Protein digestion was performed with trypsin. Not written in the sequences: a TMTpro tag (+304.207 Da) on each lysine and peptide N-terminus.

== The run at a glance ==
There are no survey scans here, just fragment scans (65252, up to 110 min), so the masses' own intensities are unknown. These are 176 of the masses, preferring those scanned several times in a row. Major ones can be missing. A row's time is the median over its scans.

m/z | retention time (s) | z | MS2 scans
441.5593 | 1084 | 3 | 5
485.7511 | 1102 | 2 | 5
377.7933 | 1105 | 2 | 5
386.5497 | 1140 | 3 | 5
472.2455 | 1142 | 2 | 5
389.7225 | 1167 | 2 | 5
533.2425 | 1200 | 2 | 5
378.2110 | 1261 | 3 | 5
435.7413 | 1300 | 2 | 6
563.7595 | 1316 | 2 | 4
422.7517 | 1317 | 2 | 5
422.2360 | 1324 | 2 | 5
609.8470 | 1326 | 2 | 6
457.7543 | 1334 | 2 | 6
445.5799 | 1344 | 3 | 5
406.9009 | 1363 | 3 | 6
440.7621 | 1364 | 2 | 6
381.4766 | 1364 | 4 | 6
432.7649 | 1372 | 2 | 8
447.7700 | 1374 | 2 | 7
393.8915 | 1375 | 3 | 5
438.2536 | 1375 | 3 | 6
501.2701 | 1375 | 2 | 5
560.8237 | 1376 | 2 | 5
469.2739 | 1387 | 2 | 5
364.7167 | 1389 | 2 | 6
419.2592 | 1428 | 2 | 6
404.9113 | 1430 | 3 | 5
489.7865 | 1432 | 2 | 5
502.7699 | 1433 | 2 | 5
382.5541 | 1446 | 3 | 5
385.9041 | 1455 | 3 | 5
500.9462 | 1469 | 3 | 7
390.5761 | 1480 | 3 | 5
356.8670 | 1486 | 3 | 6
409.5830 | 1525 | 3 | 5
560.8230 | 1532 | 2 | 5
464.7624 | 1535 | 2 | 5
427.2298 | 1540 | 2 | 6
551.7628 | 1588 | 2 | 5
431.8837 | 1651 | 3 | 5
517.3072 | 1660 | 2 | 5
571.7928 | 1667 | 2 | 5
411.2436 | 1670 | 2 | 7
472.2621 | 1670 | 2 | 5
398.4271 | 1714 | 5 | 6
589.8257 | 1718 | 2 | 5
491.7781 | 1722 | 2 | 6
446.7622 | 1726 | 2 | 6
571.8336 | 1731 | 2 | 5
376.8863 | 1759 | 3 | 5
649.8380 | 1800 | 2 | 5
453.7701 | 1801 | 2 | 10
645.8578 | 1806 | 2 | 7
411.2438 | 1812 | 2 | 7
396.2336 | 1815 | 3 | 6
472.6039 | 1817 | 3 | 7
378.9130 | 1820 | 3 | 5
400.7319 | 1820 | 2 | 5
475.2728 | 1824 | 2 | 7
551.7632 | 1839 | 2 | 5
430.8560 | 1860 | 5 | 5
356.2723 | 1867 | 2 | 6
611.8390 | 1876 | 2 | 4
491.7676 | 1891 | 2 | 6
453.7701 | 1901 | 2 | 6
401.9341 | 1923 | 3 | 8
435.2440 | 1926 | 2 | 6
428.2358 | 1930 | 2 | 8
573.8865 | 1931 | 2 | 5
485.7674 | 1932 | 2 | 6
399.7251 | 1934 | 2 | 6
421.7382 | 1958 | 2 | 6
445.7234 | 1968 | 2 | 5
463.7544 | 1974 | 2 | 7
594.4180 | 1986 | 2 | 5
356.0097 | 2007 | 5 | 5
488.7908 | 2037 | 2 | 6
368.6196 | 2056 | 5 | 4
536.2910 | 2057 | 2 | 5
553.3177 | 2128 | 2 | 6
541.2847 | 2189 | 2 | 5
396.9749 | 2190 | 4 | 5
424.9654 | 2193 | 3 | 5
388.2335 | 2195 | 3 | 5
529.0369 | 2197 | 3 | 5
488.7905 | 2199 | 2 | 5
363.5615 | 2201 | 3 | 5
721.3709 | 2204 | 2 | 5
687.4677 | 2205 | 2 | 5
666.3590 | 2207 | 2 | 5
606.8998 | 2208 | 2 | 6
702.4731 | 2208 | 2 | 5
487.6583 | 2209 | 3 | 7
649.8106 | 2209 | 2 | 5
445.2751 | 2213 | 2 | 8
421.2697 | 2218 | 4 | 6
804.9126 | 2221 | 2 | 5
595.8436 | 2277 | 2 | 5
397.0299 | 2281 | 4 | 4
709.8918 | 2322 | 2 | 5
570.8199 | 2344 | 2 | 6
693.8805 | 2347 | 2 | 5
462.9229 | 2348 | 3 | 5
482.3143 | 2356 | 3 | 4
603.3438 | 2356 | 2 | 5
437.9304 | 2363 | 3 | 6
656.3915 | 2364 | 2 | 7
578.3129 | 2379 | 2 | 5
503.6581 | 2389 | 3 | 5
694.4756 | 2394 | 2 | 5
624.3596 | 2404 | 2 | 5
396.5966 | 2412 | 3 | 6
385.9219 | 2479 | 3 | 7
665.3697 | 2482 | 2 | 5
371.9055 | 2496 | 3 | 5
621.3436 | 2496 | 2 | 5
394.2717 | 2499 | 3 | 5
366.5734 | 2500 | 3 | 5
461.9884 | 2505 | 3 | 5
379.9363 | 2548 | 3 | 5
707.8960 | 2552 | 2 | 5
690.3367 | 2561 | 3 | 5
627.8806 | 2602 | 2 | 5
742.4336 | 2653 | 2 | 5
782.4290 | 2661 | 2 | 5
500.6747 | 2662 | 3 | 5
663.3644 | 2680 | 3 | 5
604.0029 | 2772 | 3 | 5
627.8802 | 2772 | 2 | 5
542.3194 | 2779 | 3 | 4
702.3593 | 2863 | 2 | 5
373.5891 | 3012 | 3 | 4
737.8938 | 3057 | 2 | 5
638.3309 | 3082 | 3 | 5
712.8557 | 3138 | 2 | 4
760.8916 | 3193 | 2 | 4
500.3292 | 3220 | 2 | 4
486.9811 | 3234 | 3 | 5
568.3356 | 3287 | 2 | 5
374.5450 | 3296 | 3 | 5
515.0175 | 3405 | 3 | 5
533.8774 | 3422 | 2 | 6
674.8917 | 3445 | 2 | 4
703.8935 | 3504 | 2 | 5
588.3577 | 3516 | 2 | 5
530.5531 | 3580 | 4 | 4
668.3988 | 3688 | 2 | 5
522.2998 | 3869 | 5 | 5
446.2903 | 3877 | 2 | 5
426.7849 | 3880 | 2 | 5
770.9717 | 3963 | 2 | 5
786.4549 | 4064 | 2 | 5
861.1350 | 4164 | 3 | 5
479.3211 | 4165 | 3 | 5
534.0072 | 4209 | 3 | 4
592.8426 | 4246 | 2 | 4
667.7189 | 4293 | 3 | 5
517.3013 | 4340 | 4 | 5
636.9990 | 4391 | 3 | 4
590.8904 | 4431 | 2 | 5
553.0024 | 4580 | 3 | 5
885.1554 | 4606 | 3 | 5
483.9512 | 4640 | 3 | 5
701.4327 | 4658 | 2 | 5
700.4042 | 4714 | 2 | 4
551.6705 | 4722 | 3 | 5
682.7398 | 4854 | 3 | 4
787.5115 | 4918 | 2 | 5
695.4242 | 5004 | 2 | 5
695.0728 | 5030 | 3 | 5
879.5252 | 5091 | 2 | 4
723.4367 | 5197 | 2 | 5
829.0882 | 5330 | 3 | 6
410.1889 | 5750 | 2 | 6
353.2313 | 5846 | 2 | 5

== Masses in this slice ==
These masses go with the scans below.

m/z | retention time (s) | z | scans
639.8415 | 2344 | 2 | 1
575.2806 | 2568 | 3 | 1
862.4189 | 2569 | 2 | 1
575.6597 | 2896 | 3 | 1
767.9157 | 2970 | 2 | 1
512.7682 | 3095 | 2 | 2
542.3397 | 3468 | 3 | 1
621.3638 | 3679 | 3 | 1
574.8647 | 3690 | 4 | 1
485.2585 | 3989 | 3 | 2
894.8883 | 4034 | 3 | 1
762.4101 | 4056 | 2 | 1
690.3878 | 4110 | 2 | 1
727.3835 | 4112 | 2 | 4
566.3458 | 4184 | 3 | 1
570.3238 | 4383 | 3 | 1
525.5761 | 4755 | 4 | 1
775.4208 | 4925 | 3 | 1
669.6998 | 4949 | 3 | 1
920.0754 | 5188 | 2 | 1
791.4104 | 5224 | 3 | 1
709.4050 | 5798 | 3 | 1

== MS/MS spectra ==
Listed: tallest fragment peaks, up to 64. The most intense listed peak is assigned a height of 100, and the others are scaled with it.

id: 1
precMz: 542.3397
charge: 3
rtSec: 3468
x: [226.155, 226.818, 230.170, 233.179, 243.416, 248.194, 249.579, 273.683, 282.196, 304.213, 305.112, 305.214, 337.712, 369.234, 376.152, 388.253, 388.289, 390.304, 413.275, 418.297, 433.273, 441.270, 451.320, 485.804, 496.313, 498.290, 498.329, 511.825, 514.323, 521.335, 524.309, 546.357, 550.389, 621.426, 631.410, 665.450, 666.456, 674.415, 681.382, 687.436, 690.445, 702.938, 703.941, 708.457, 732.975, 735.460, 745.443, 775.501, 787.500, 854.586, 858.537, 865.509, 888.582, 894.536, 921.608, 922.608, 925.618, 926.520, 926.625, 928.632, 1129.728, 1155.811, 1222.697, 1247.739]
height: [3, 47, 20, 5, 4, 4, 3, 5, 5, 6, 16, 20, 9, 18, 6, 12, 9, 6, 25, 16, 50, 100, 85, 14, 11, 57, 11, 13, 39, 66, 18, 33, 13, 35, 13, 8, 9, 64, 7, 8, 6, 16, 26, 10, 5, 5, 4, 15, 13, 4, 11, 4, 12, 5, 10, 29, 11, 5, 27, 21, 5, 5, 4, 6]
Peaks accounted for: -
Rank 1: no peptide assigned

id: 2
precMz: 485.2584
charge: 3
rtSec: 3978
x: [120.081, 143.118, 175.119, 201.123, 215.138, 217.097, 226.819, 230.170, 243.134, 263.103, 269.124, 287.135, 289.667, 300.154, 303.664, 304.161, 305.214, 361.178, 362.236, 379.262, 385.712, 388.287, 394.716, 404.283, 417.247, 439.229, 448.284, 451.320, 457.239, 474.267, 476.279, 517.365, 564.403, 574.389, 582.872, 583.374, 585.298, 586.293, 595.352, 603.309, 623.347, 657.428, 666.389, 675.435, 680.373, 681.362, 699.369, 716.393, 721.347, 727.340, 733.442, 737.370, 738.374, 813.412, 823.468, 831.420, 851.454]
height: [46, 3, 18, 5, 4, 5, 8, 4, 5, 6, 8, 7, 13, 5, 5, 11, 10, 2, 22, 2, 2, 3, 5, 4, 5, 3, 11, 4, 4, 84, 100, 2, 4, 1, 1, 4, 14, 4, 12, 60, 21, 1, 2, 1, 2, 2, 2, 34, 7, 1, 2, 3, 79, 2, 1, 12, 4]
Peaks accounted for: 476.28 [b2]; 474.27 [y4]; 738.37 [b4]; 603.31 [y5]; 120.08 [imm(F)]; 716.39 [y6]; 362.24 [b1]; 623.35 [b3]; 175.12 [y1]; 585.30 [y5-H2O]; 595.35 [a3]; 831.42 [y7]; 448.28 [a2]; 304.16 [y2]; 305.21 [cleaved tag]; 287.14 [y2-NH3]; 721.35 [b4-NH3]; 263.10 [internal FD]; 243.13 [internal LE]; 417.25 [y3]; 300.15 [internal LEG]; 851.45 [b5]; 457.24 [y4-NH3]; 215.14 [internal LE-CO]; 699.37 [y6-NH3]; 813.41 [y7-H2O]; 823.47 [a5]
Rank 1: GNFDLEGLER, high, 99%

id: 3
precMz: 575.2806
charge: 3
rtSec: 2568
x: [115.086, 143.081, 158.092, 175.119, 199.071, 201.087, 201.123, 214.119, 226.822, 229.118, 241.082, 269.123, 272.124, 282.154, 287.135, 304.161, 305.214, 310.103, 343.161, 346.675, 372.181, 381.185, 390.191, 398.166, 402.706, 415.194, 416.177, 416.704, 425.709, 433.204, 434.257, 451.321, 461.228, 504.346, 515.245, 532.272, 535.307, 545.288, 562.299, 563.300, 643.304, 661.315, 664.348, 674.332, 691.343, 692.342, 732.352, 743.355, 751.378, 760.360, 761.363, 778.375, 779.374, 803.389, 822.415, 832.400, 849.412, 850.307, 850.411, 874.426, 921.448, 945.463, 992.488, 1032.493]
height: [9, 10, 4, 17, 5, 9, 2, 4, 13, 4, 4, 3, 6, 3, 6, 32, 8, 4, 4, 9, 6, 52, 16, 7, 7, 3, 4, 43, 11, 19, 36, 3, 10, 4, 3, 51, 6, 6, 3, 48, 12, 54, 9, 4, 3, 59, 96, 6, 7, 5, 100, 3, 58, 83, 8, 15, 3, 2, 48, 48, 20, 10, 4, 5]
Peaks accounted for: 761.36 [b4-H2O]; 732.35 [y6]; 803.39 [y7]; 692.34 [b3]; 779.37 [b4]; 661.32 [y5]; 532.27 [y4]; 874.43 [y8]; 850.41 [b5]; 563.30 [b2]; 434.26 [b1]; 304.16 [y2]; 921.45 [b6]; 433.20 [y3]; 175.12 [y1]; 832.40 [b5-H2O]; 643.30 [y5-H2O]; 143.08 [internal AA]; 945.46 [y9]; 115.09 [internal AA-CO]; 201.09 [internal AE]; 664.35 [a3]; 822.42 [a5]; 305.21 [cleaved tag]; 751.38 [a4]; 545.29 [b2-H2O]; 287.14 [y2-NH3]; 535.31 [a2]; 272.12 [internal AAE]; 1032.49 [y10]; 416.18 [y3-NH3]; 992.49 [b7]; 158.09 [y1-NH3]; 214.12 [internal AAA]; 343.16 [internal AAAE]; 229.12 [internal EV]; 674.33 [b3-H2O]; 515.25 [y4-NH3]; 415.19 [y3-H2O]; 201.12 [internal EV-CO]
Rank 1: EEESAAAAEVEER, high, 99%

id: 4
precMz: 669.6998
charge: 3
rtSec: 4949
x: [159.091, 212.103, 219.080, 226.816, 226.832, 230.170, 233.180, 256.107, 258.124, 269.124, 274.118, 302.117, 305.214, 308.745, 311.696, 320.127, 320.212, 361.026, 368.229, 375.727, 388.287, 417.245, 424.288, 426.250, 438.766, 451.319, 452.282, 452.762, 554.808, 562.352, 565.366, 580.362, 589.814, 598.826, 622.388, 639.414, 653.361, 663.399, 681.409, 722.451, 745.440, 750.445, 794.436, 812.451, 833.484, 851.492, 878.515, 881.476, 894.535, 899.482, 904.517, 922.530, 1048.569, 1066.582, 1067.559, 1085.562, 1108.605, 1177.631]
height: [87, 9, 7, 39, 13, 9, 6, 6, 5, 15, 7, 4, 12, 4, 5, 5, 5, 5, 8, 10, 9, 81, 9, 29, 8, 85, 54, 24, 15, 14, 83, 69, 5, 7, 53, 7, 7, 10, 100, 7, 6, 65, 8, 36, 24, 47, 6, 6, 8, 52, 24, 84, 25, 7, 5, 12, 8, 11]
Peaks accounted for: 681.41 [y3]; 159.09 [imm(W)]; 451.32 [y1]; 922.53 [b6]; 565.37 [b2]; 580.36 [y2]; 750.45 [b4]; 452.28 [b1]; 622.39 [b3]; 899.48 [y5]; 851.49 [b5]; 812.45 [y4]; 904.52 [b6-H2O]; 833.48 [b5-H2O]; 562.35 [y2-H2O]; 305.21 [cleaved tag]; 1085.56 [y6]; 1177.63 [b8-H2O]; 663.40 [y3-H2O]; 424.29 [a1]; 894.54 [a6]; 1108.61 [b7]; 794.44 [y4-H2O]; 722.45 [a4]; 219.08 [internal SM]; 274.12 [internal WS]; 256.11 [internal WS-H2O]; 881.48 [y5-H2O]; 320.13 [internal SMT]; 258.12 [internal AW]; 1067.56 [y6-H2O]; 302.12 [internal SMT-H2O]
Rank 1: FLGQTAWSMTEK, high, 99%

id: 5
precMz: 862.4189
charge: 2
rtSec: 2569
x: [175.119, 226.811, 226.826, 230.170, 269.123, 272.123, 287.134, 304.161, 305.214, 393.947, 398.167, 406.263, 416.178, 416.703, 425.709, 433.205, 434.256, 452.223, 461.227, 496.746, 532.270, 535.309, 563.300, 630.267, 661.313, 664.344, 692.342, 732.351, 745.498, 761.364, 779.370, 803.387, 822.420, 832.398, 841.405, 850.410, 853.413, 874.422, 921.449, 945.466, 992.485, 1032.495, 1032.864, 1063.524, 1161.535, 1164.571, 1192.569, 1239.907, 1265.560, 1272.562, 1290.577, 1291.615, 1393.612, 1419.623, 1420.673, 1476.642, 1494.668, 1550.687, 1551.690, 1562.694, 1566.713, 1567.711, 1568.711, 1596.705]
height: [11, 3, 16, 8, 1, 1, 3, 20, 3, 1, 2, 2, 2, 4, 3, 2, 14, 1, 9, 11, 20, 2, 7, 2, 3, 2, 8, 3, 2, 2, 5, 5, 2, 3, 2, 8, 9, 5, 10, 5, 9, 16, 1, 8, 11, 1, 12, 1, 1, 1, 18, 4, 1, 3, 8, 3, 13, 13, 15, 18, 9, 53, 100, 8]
Same neutral mass as scan 3, at another charge and at about the same time. The peaks in common include scan 3's y3, y4, y5, y6, y7, y8, y9 and y10.
Peaks accounted for: 532.27 [y4]; 304.16 [y2]; 1290.58 [y12]; 1032.50 [y10]; 434.26 [b1]; 1192.57 [b9]; 175.12 [y1]; 1161.54 [y11]; 921.45 [b6]; 853.41 [p-H2O++]; 992.49 [b7]; 1063.52 [b8]; 1420.67 [b11]; 692.34 [b3]; 850.41 [b5]; 563.30 [b2]; 874.42 [y8]; 779.37 [b4]; 945.47 [y9]; 803.39 [y7]; 732.35 [y6]; 305.21 [cleaved tag]; 661.31 [y5]; 832.40 [b5-H2O]; 287.13 [y2-NH3]; 406.26 [a1]; 822.42 [a5]; 433.21 [y3]; 416.18 [y3-NH3]; 664.34 [a3]; 535.31 [a2]; 761.36 [b4-H2O]; 272.12 [internal AAE]; 1164.57 [a9]; 1272.56 [y12-H2O]
Rank 1: EEESAAAAEVEER, high, 99%

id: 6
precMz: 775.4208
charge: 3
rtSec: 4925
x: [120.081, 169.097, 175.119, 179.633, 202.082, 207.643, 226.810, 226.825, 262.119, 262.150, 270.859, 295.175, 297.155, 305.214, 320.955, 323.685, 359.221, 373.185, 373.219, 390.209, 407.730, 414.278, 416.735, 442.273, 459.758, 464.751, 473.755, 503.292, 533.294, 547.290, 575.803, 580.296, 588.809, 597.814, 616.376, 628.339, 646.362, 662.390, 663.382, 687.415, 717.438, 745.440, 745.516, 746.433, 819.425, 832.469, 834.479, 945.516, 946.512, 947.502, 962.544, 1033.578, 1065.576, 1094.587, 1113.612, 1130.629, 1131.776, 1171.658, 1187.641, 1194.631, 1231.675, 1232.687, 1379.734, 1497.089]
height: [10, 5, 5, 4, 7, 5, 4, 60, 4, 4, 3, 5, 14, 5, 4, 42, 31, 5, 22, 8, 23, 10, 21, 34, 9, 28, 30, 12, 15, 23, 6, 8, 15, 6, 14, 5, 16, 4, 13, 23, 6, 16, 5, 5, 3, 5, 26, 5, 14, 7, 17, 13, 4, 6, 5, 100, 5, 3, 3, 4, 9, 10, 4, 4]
Peaks accounted for: 1130.63 [y10]; 323.69 [b3++]; 442.27 [b1]; 473.76 [b6++]; 464.75 [b6-H2O++]; 834.48 [y7]; 407.73 [b5-H2O++]; 687.42 [y6]; 547.29 [b7++]; 373.22 [b4++]; 416.74 [b5++]; 962.54 [y8]; 646.36 [b3]; 745.44 [b4]; 588.81 [b8-H2O++]; 616.38 [y5]; 297.16 [internal PAQ]; 946.51 [b6]; 1033.58 [y9]; 503.29 [y4]; 1232.69 [y11 13C]; 414.28 [a1]; 120.08 [imm(F)]; 1231.68 [y11]; 390.21 [y3]; 202.08 [internal SN]; 717.44 [a4]; 597.81 [b8++]; 373.19 [y3-NH3]; 305.21 [cleaved tag]; 832.47 [b5]; 945.52 [y8-NH3]; 169.10 [internal PA]; 1113.61 [y10-NH3]; 295.18 [b2++]; 175.12 [y1]; 1194.63 [b8]; 262.15 [y2]; 262.12 [internal NF]; 819.43 [b12++]
Rank 1: HFGVSNFTPAQFALLQSR, high, 99%

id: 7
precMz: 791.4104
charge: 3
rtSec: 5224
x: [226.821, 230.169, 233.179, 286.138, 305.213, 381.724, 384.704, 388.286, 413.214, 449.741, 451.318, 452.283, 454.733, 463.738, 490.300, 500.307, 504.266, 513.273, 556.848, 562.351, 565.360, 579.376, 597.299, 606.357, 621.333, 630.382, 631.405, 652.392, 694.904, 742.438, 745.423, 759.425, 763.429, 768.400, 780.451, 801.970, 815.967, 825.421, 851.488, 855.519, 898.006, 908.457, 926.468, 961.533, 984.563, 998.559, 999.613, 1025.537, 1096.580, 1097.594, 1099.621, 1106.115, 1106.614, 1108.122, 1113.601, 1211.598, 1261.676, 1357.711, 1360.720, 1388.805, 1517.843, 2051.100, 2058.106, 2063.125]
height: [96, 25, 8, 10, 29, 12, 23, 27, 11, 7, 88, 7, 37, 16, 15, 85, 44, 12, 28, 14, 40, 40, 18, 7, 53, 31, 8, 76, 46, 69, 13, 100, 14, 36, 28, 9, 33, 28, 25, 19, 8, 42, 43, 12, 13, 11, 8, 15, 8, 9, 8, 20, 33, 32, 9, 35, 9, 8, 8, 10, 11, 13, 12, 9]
Peaks accounted for: 451.32 [y1]; 652.39 [y3]; 621.33 [b3]; 926.47 [b6]; 908.46 [b6-H2O]; 565.36 [y2]; 768.40 [b4]; 1211.60 [b9]; 305.21 [cleaved tag]; 825.42 [b5]; 780.45 [y4]; 851.49 [y5]; 1025.54 [b7]; 763.43 [y4-NH3]; 381.72 [y4-H2O++]; 998.56 [y6]; 286.14 [internal VAD]; 1096.58 [b8]
Rank 1: ANMFGTVADYFAQSNK, high, 99%
Probably mixed in: FKDIFEEIYQK [z=3] - 579.38 [y2]; 742.44 [y3]; 855.52 [y4]; 984.56 [y5]; 999.61 [b3]; 1113.60 [y6]; 1388.81 [b6]; 1517.84 [b7]

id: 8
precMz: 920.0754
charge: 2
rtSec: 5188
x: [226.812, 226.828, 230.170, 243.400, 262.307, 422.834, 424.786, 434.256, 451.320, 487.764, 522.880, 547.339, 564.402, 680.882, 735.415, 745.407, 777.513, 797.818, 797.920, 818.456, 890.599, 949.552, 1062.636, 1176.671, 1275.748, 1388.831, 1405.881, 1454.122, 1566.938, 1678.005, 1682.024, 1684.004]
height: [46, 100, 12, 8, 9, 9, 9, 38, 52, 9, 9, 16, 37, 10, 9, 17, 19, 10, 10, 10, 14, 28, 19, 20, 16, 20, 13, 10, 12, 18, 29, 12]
Peaks accounted for: 451.32 [y1]; 434.26 [b1]; 564.40 [y2]; 949.55 [b6]; 1176.67 [b8]; 1388.83 [b10]; 1062.64 [b7]; 777.51 [y4]; 1275.75 [b9]; 547.34 [b2]; 890.60 [y5]; 1405.88 [y10]; 818.46 [b5-H2O]; 735.42 [b4]
Rank 1: EISTTLLNVIK, high, 99%

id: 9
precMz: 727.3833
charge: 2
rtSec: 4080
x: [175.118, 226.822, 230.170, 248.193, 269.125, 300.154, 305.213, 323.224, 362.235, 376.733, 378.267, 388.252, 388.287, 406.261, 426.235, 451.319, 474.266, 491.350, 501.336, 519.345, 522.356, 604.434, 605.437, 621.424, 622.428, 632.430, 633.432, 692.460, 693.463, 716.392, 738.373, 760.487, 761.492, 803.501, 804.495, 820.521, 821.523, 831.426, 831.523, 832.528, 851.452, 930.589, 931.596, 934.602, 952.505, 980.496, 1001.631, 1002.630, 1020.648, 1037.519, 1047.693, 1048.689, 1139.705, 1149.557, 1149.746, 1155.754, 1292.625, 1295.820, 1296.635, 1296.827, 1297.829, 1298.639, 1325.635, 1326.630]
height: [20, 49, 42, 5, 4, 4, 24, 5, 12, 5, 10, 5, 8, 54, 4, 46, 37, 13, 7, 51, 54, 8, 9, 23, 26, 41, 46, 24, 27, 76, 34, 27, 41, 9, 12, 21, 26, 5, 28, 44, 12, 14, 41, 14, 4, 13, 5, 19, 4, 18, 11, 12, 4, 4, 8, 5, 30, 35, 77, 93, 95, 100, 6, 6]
Same neutral mass as scan 2, in a different charge state, but 2 min later. The peaks in common include scan 2's b1, b4, b5, y1, y4, y6 and y7.
Peaks accounted for: 716.39 [y6]; 474.27 [y4]; 738.37 [b4]; 305.21 [cleaved tag]; 175.12 [y1]; 1037.52 [b7]; 980.50 [b6]; 851.45 [b5]; 362.24 [b1]; 831.43 [y7]; 952.51 [a6]
Rank 1: GNFDLEGLER, fairly high, 90%
Probably mixed in: TLIQAVAK [z=2] - 451.32 [y1]; 519.35 [b2]; 522.36 [y2]; 621.42 [y3]; 632.43 [b3]; 692.46 [y4]; 760.49 [b4]; 820.52 [y5]; 831.52 [b5]; 930.59 [b6]; 1001.63 [b7]

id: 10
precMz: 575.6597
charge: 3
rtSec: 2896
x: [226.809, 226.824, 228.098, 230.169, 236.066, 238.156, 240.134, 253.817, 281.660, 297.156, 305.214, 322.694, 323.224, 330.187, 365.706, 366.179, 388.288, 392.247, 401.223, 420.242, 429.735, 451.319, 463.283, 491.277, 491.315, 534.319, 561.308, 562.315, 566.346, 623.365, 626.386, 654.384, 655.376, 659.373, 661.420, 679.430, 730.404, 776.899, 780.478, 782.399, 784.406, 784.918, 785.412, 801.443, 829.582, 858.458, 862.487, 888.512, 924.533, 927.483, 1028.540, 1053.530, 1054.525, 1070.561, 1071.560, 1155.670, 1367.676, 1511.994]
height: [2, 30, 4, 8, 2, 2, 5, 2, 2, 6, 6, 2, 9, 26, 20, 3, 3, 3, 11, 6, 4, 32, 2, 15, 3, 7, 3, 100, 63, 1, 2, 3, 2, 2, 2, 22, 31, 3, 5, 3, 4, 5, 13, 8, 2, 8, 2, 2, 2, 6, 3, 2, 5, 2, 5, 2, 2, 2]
Peaks accounted for: 562.32 [b3]; 566.35 [y2]; 451.32 [y1]; 730.40 [b5]; 679.43 [y3]; 491.28 [b2]; 801.44 [b6]; 858.46 [b7]; 534.32 [a3]; 420.24 [b1]; 297.16 [internal PAAG]; 305.21 [cleaved tag]; 927.48 [b8-H2O]; 240.13 [internal AAP]; 780.48 [y4]; 392.25 [a1]; 1028.54 [b9-H2O]; 661.42 [y3-H2O]; 924.53 [y6]; 659.37 [b4]; 463.28 [a2]
Rank 1: DAAPAAGSTLDK, high, 99%

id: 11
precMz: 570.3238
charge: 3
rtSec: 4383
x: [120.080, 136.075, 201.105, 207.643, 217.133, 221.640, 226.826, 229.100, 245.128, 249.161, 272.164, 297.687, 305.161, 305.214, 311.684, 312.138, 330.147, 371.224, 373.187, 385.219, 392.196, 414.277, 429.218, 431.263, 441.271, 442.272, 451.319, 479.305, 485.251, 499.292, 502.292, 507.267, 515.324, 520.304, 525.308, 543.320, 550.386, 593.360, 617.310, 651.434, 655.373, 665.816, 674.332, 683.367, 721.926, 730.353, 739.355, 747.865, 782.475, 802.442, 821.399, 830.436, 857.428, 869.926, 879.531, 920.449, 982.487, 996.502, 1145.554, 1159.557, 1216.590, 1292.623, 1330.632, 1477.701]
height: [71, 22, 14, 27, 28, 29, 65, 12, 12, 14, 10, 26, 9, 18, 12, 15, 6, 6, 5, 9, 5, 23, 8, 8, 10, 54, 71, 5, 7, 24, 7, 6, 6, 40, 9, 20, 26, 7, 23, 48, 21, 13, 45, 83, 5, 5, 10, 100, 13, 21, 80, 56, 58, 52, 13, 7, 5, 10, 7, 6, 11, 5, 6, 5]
Peaks accounted for: 683.37 [b4]; 451.32 [y1]; 120.08 [imm(F)]; 830.44 [b5]; 651.43 [y3]; 520.30 [b3]; 550.39 [y2]; 136.08 [imm(Y)]; 655.37 [a4]; 802.44 [a5]; 305.21 [cleaved tag]; 312.14 [internal PMT-H2O]; 782.48 [y4]; 879.53 [y5]; 431.26 [y5-H2O++]; 429.22 [internal PMTV]; 502.29 [b3-H2O]; 330.15 [internal PMT]
Rank 1: GGTYFPMTVK, high, 99%

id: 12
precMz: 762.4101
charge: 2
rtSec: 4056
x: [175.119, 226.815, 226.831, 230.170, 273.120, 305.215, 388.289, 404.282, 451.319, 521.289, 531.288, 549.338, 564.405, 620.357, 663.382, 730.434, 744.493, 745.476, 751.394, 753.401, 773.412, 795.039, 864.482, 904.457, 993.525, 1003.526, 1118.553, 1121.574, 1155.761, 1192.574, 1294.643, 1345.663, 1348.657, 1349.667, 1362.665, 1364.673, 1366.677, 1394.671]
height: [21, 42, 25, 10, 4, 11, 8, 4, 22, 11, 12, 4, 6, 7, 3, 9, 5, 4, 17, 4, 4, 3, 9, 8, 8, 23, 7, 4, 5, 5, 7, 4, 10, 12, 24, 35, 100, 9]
Peaks accounted for: 1003.53 [y8]; 175.12 [y1]; 751.39 [b4]; 531.29 [y4]; 305.22 [cleaved tag]; 521.29 [b2]; 864.48 [b5]; 993.53 [b6]; 904.46 [y7]; 620.36 [b3]; 1118.55 [y9]; 1121.57 [b7]; 273.12 [y2-NH3]; 753.40 [p-H2O++]; 773.41 [y6]
Rank 1: TDVMLEQLDR, fairly high, 90%

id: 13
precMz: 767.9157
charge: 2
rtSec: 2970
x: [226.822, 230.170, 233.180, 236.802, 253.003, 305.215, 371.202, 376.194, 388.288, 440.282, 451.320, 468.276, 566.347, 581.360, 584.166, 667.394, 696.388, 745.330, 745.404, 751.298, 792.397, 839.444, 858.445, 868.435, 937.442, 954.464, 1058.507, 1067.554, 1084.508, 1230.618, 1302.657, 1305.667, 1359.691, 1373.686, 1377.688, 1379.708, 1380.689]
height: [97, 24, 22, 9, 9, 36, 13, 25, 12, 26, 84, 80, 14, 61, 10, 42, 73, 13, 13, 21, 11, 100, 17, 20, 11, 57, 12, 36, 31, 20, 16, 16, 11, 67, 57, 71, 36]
Peaks accounted for: 839.44 [y5]; 451.32 [y1]; 468.28 [b1]; 696.39 [b3]; 581.36 [b2]; 954.46 [y6]; 667.39 [y3]; 305.22 [cleaved tag]; 1067.55 [y7]; 1084.51 [b7]; 440.28 [a1]; 868.44 [b5]; 566.35 [y2]; 937.44 [y6-NH3]
Rank 1: YIN(+0.98)GDTDK, high, 99%

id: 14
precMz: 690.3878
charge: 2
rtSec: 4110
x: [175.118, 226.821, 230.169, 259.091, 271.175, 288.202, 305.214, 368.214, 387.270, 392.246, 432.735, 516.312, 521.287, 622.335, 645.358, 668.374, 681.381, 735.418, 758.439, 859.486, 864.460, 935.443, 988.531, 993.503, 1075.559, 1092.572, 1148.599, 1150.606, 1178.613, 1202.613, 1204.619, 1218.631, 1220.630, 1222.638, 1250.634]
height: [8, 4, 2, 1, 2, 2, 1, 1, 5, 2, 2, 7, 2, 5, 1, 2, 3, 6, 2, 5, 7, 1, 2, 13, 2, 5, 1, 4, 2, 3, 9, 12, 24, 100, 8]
Peaks accounted for: 993.50 [b6]; 175.12 [y1]; 516.31 [y4]; 864.46 [b5]; 735.42 [b4]; 859.49 [y7]; 387.27 [y3]; 622.34 [b3]; 1092.57 [b7]; 681.38 [p-H2O++]; 271.18 [y2-NH3]; 988.53 [y8]; 521.29 [b2]; 392.25 [b1]; 758.44 [y6]; 288.20 [y2]; 305.21 [cleaved tag]; 645.36 [y5]
Rank 1: SETLEEVLR, high, 99%

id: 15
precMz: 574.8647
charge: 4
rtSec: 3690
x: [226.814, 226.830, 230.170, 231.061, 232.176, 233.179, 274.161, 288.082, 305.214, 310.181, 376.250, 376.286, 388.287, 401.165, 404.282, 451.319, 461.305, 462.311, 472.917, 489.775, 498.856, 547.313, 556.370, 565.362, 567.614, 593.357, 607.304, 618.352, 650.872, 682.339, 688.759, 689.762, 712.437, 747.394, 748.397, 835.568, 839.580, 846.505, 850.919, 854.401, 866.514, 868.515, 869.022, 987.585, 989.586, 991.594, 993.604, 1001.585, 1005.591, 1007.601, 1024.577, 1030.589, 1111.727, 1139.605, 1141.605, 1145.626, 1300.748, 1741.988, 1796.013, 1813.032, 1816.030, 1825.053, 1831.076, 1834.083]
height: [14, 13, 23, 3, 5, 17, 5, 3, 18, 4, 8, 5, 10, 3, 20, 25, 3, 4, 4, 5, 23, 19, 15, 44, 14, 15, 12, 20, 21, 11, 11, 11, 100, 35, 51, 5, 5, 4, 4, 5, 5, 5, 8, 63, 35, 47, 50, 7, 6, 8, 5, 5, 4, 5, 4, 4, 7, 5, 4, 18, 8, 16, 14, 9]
Peaks accounted for: 451.32 [y1]; 498.86 [y3++]; 650.87 [b6++]; 404.28 [b1]; 305.21 [cleaved tag]; 593.36 [b5++]; 556.37 [y4++]; 1300.75 [b6]; 376.29 [a1]; 462.31 [b3++]; 1111.73 [y4]
Rank 1: VSKFDDLKK, fairly high, 90%

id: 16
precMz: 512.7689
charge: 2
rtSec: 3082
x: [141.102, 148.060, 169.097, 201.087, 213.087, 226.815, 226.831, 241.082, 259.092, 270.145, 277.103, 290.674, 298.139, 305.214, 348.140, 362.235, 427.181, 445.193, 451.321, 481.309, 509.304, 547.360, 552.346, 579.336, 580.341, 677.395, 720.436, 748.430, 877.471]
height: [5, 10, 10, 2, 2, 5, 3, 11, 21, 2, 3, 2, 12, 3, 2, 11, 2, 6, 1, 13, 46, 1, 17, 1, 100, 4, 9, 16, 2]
Peaks accounted for: 580.34 [b3]; 509.30 [b2]; 259.09 [y2-H2O]; 552.35 [a3]; 748.43 [b5]; 481.31 [a2]; 298.14 [internal PAE]; 362.24 [b1]; 169.10 [internal AP]; 148.06 [y1]; 720.44 [a5]; 445.19 [y4]; 141.10 [internal AP-CO]; 677.40 [b4]; 277.10 [y2]; 305.21 [cleaved tag]; 201.09 [internal AE]; 877.47 [b6]; 427.18 [y4-H2O]; 348.14 [y3]
Rank 1: GFAPAEE, high, 99%

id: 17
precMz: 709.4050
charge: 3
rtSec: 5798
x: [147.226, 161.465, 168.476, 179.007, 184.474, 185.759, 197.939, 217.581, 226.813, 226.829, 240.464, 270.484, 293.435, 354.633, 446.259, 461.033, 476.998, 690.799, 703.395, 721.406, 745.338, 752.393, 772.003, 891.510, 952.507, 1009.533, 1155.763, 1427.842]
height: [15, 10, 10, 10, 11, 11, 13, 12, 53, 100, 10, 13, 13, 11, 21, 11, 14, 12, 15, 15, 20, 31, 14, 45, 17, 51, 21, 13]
Peaks accounted for: 1009.53 [y9]; 891.51 [b6]; 752.39 [y6]; 952.51 [y8]; 721.41 [b4]
Rank 1: SELSLGLLGTVTSEFLR, fairly high, 90%

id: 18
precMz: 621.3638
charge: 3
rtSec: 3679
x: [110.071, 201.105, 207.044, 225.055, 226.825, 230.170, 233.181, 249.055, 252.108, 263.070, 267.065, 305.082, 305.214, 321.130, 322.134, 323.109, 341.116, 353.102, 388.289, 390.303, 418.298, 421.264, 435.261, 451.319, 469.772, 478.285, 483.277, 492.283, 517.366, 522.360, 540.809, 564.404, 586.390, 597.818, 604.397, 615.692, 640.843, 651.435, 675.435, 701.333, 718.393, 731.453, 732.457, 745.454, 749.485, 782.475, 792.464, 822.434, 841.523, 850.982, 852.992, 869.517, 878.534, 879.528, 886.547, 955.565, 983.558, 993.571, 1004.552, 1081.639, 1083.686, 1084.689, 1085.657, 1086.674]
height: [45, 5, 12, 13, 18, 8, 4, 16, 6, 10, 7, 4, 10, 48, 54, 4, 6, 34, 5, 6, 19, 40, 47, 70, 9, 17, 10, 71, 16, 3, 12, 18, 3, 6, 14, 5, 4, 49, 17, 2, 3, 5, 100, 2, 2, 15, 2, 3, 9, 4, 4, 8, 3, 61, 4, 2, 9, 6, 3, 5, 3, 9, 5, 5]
Peaks accounted for: 732.46 [b5]; 492.28 [b7++]; 451.32 [y1]; 879.53 [y5]; 651.44 [y3]; 435.26 [b6++]; 110.07 [imm(H)]; 418.30 [b1]; 564.40 [y2]; 675.44 [b4]; 517.37 [b2]; 782.48 [y4]; 604.40 [b3]; 540.81 [b8++]; 305.21 [cleaved tag]; 483.28 [b7-H2O++]; 841.52 [a6]; 983.56 [b7]; 869.52 [b6]; 252.11 [internal HN]; 390.30 [a1]; 993.57 [y6]; 597.82 [b9-NH3++]; 615.69 [p-NH3+++]; 640.84 [b10-H2O++]; 586.39 [b3-H2O]; 955.57 [a7]
Rank 1: LVSAGHNPMSIK, high, 99%

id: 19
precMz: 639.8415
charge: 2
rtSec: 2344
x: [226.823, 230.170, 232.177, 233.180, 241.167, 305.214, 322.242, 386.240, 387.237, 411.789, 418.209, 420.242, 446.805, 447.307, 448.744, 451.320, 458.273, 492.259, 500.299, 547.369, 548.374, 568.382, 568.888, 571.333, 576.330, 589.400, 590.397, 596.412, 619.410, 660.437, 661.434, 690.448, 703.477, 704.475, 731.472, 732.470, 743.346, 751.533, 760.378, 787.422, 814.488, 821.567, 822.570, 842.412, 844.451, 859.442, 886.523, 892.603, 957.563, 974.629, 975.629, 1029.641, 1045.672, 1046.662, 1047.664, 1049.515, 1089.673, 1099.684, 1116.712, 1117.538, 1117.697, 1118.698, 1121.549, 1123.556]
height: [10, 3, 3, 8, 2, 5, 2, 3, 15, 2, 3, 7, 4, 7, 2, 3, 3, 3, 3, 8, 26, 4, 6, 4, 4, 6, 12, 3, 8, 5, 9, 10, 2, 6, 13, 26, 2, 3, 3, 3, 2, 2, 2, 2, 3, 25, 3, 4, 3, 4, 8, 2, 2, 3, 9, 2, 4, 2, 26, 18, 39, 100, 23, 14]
Peaks accounted for: 859.44 [y8]; 420.24 [b1]; 305.21 [cleaved tag]; 576.33 [b3]; 844.45 [b6]; 760.38 [y7]; 418.21 [y3-NH3]; 492.26 [y4]; 787.42 [b5]; 842.41 [y8-NH3]; 743.35 [y7-NH3]
Rank 1: DVGPNGPYR, fairly high, 90%

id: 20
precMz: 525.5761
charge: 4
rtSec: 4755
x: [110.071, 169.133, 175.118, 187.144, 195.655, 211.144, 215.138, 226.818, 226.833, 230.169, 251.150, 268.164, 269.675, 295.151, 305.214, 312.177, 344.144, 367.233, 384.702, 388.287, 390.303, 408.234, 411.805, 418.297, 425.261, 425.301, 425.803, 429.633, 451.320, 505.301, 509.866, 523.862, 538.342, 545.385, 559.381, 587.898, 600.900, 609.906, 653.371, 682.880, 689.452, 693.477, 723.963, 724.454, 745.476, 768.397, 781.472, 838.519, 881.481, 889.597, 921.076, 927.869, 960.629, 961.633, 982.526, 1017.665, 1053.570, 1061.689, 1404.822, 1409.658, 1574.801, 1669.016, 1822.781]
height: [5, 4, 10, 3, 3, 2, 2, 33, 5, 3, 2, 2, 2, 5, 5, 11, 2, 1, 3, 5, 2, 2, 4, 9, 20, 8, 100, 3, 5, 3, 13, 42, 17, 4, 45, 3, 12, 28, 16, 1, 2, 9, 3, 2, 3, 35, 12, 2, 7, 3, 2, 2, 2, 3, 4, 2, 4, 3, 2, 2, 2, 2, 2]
Peaks accounted for: 425.80 [b2++]; 559.38 [b5++]; 523.86 [b4++]; 768.40 [y6]; 609.91 [b6++]; 425.26 [y3]; 538.34 [y4]; 653.37 [y5]; 781.47 [b9++]; 600.90 [b6-H2O++]; 312.18 [y2]; 175.12 [y1]; 418.30 [b1]; 881.48 [y7]; 295.15 [y2-NH3]; 110.07 [imm(H)]; 305.21 [cleaved tag]; 982.53 [y8]; 1053.57 [y9]; 187.14 [internal TL-CO]; 384.70 [y6++]; 723.96 [b8++]; 269.68 [y4++]; 408.23 [y3-NH3]; 251.15 [internal LH]; 390.30 [a1]; 344.14 [internal LDD]; 268.16 [internal PVA]; 215.14 [internal TL]
Rank 1: IKPVATLDDILHR, high, 99%

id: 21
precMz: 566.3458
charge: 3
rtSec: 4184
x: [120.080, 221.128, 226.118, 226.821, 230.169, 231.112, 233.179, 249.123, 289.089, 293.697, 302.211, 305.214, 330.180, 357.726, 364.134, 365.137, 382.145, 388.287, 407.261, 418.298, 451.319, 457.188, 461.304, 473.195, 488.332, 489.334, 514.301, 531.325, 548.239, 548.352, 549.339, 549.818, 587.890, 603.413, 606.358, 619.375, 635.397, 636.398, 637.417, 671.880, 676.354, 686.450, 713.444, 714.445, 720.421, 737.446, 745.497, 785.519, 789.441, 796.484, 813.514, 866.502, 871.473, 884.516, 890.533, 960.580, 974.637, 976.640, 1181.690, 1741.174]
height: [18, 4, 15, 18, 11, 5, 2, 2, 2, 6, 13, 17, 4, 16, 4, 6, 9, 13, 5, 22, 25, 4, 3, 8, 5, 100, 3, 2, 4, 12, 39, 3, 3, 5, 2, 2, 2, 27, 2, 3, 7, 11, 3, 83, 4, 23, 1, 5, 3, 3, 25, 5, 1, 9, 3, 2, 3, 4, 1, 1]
Peaks accounted for: 489.33 [b2]; 714.45 [b4]; 636.40 [y3]; 813.51 [b5]; 451.32 [y1]; 737.45 [y4]; 418.30 [b1]; 120.08 [imm(F)]; 305.21 [cleaved tag]; 226.12 [internal PQ]; 686.45 [a4]; 884.52 [y5]; 785.52 [a5]; 231.11 [internal FT-H2O]; 866.50 [y5-H2O]; 720.42 [y4-NH3]; 221.13 [internal FT-CO]; 796.48 [b5-NH3]; 960.58 [b6]; 249.12 [internal FT]; 619.38 [y3-NH3]
Rank 1: LAPQVFTANK, high, 99%

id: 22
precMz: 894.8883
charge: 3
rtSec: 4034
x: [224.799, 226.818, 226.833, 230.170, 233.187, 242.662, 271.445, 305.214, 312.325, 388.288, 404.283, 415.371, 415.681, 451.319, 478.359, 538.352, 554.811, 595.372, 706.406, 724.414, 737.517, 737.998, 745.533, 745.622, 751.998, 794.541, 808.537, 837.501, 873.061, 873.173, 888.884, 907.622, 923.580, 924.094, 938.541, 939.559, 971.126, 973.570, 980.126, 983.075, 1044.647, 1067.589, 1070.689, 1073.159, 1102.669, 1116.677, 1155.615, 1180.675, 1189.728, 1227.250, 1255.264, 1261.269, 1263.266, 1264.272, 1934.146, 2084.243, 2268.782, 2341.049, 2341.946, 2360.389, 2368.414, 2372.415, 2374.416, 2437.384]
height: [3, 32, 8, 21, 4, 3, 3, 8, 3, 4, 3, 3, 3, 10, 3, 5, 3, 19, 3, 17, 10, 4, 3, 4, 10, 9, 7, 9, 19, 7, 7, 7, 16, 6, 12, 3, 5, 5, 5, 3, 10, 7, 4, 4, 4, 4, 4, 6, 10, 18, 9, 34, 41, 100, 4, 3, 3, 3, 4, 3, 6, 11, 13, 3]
Peaks accounted for: 873.06 [b7++]; 595.37 [y3]; 724.41 [y4]; 923.58 [b8++]; 938.54 [y6]; 1044.65 [b10++]; 451.32 [y1]; 737.52 [b1]; 752.00 [b5++]; 794.54 [b2]; 837.50 [y5]; 305.21 [cleaved tag]; 808.54 [b6++]; 888.88 [p-H2O+++]; 1067.59 [y7]; 907.62 [b3]; 1180.68 [y8]; 980.13 [b9++]; 973.57 [y12++]; 538.35 [y2]; 971.13 [b9-H2O++]; 1073.16 [b11++]; 1116.68 [b12++]; 1070.69 [b4]; 706.41 [y4-H2O]
Rank 1: KGIYKLETIEGSK, high, 99%

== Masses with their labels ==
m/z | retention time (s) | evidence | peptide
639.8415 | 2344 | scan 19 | DVGPNGPYR
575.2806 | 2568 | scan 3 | EEESAAAAEVEER
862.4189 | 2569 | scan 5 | EEESAAAAEVEER
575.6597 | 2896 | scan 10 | DAAPAAGSTLDK
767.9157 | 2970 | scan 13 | YIN(+0.98)GDTDK
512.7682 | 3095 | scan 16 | GFAPAEE
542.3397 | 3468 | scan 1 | unknown
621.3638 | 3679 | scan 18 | LVSAGHNPMSIK
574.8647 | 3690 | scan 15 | VSKFDDLKK
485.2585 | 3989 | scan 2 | GNFDLEGLER
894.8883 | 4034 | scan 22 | KGIYKLETIEGSK
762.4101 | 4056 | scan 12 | TDVMLEQLDR
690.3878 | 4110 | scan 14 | SETLEEVLR
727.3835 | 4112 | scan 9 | GNFDLEGLER
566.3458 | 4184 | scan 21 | LAPQVFTANK
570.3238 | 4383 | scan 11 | GGTYFPMTVK
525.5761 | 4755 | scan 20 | IKPVATLDDILHR
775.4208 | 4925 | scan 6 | HFGVSNFTPAQFALLQSR
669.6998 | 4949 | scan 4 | FLGQTAWSMTEK
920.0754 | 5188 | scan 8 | EISTTLLNVIK
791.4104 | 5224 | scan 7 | ANMFGTVADYFAQSNK
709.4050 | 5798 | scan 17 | SELSLGLLGTVTSEFLR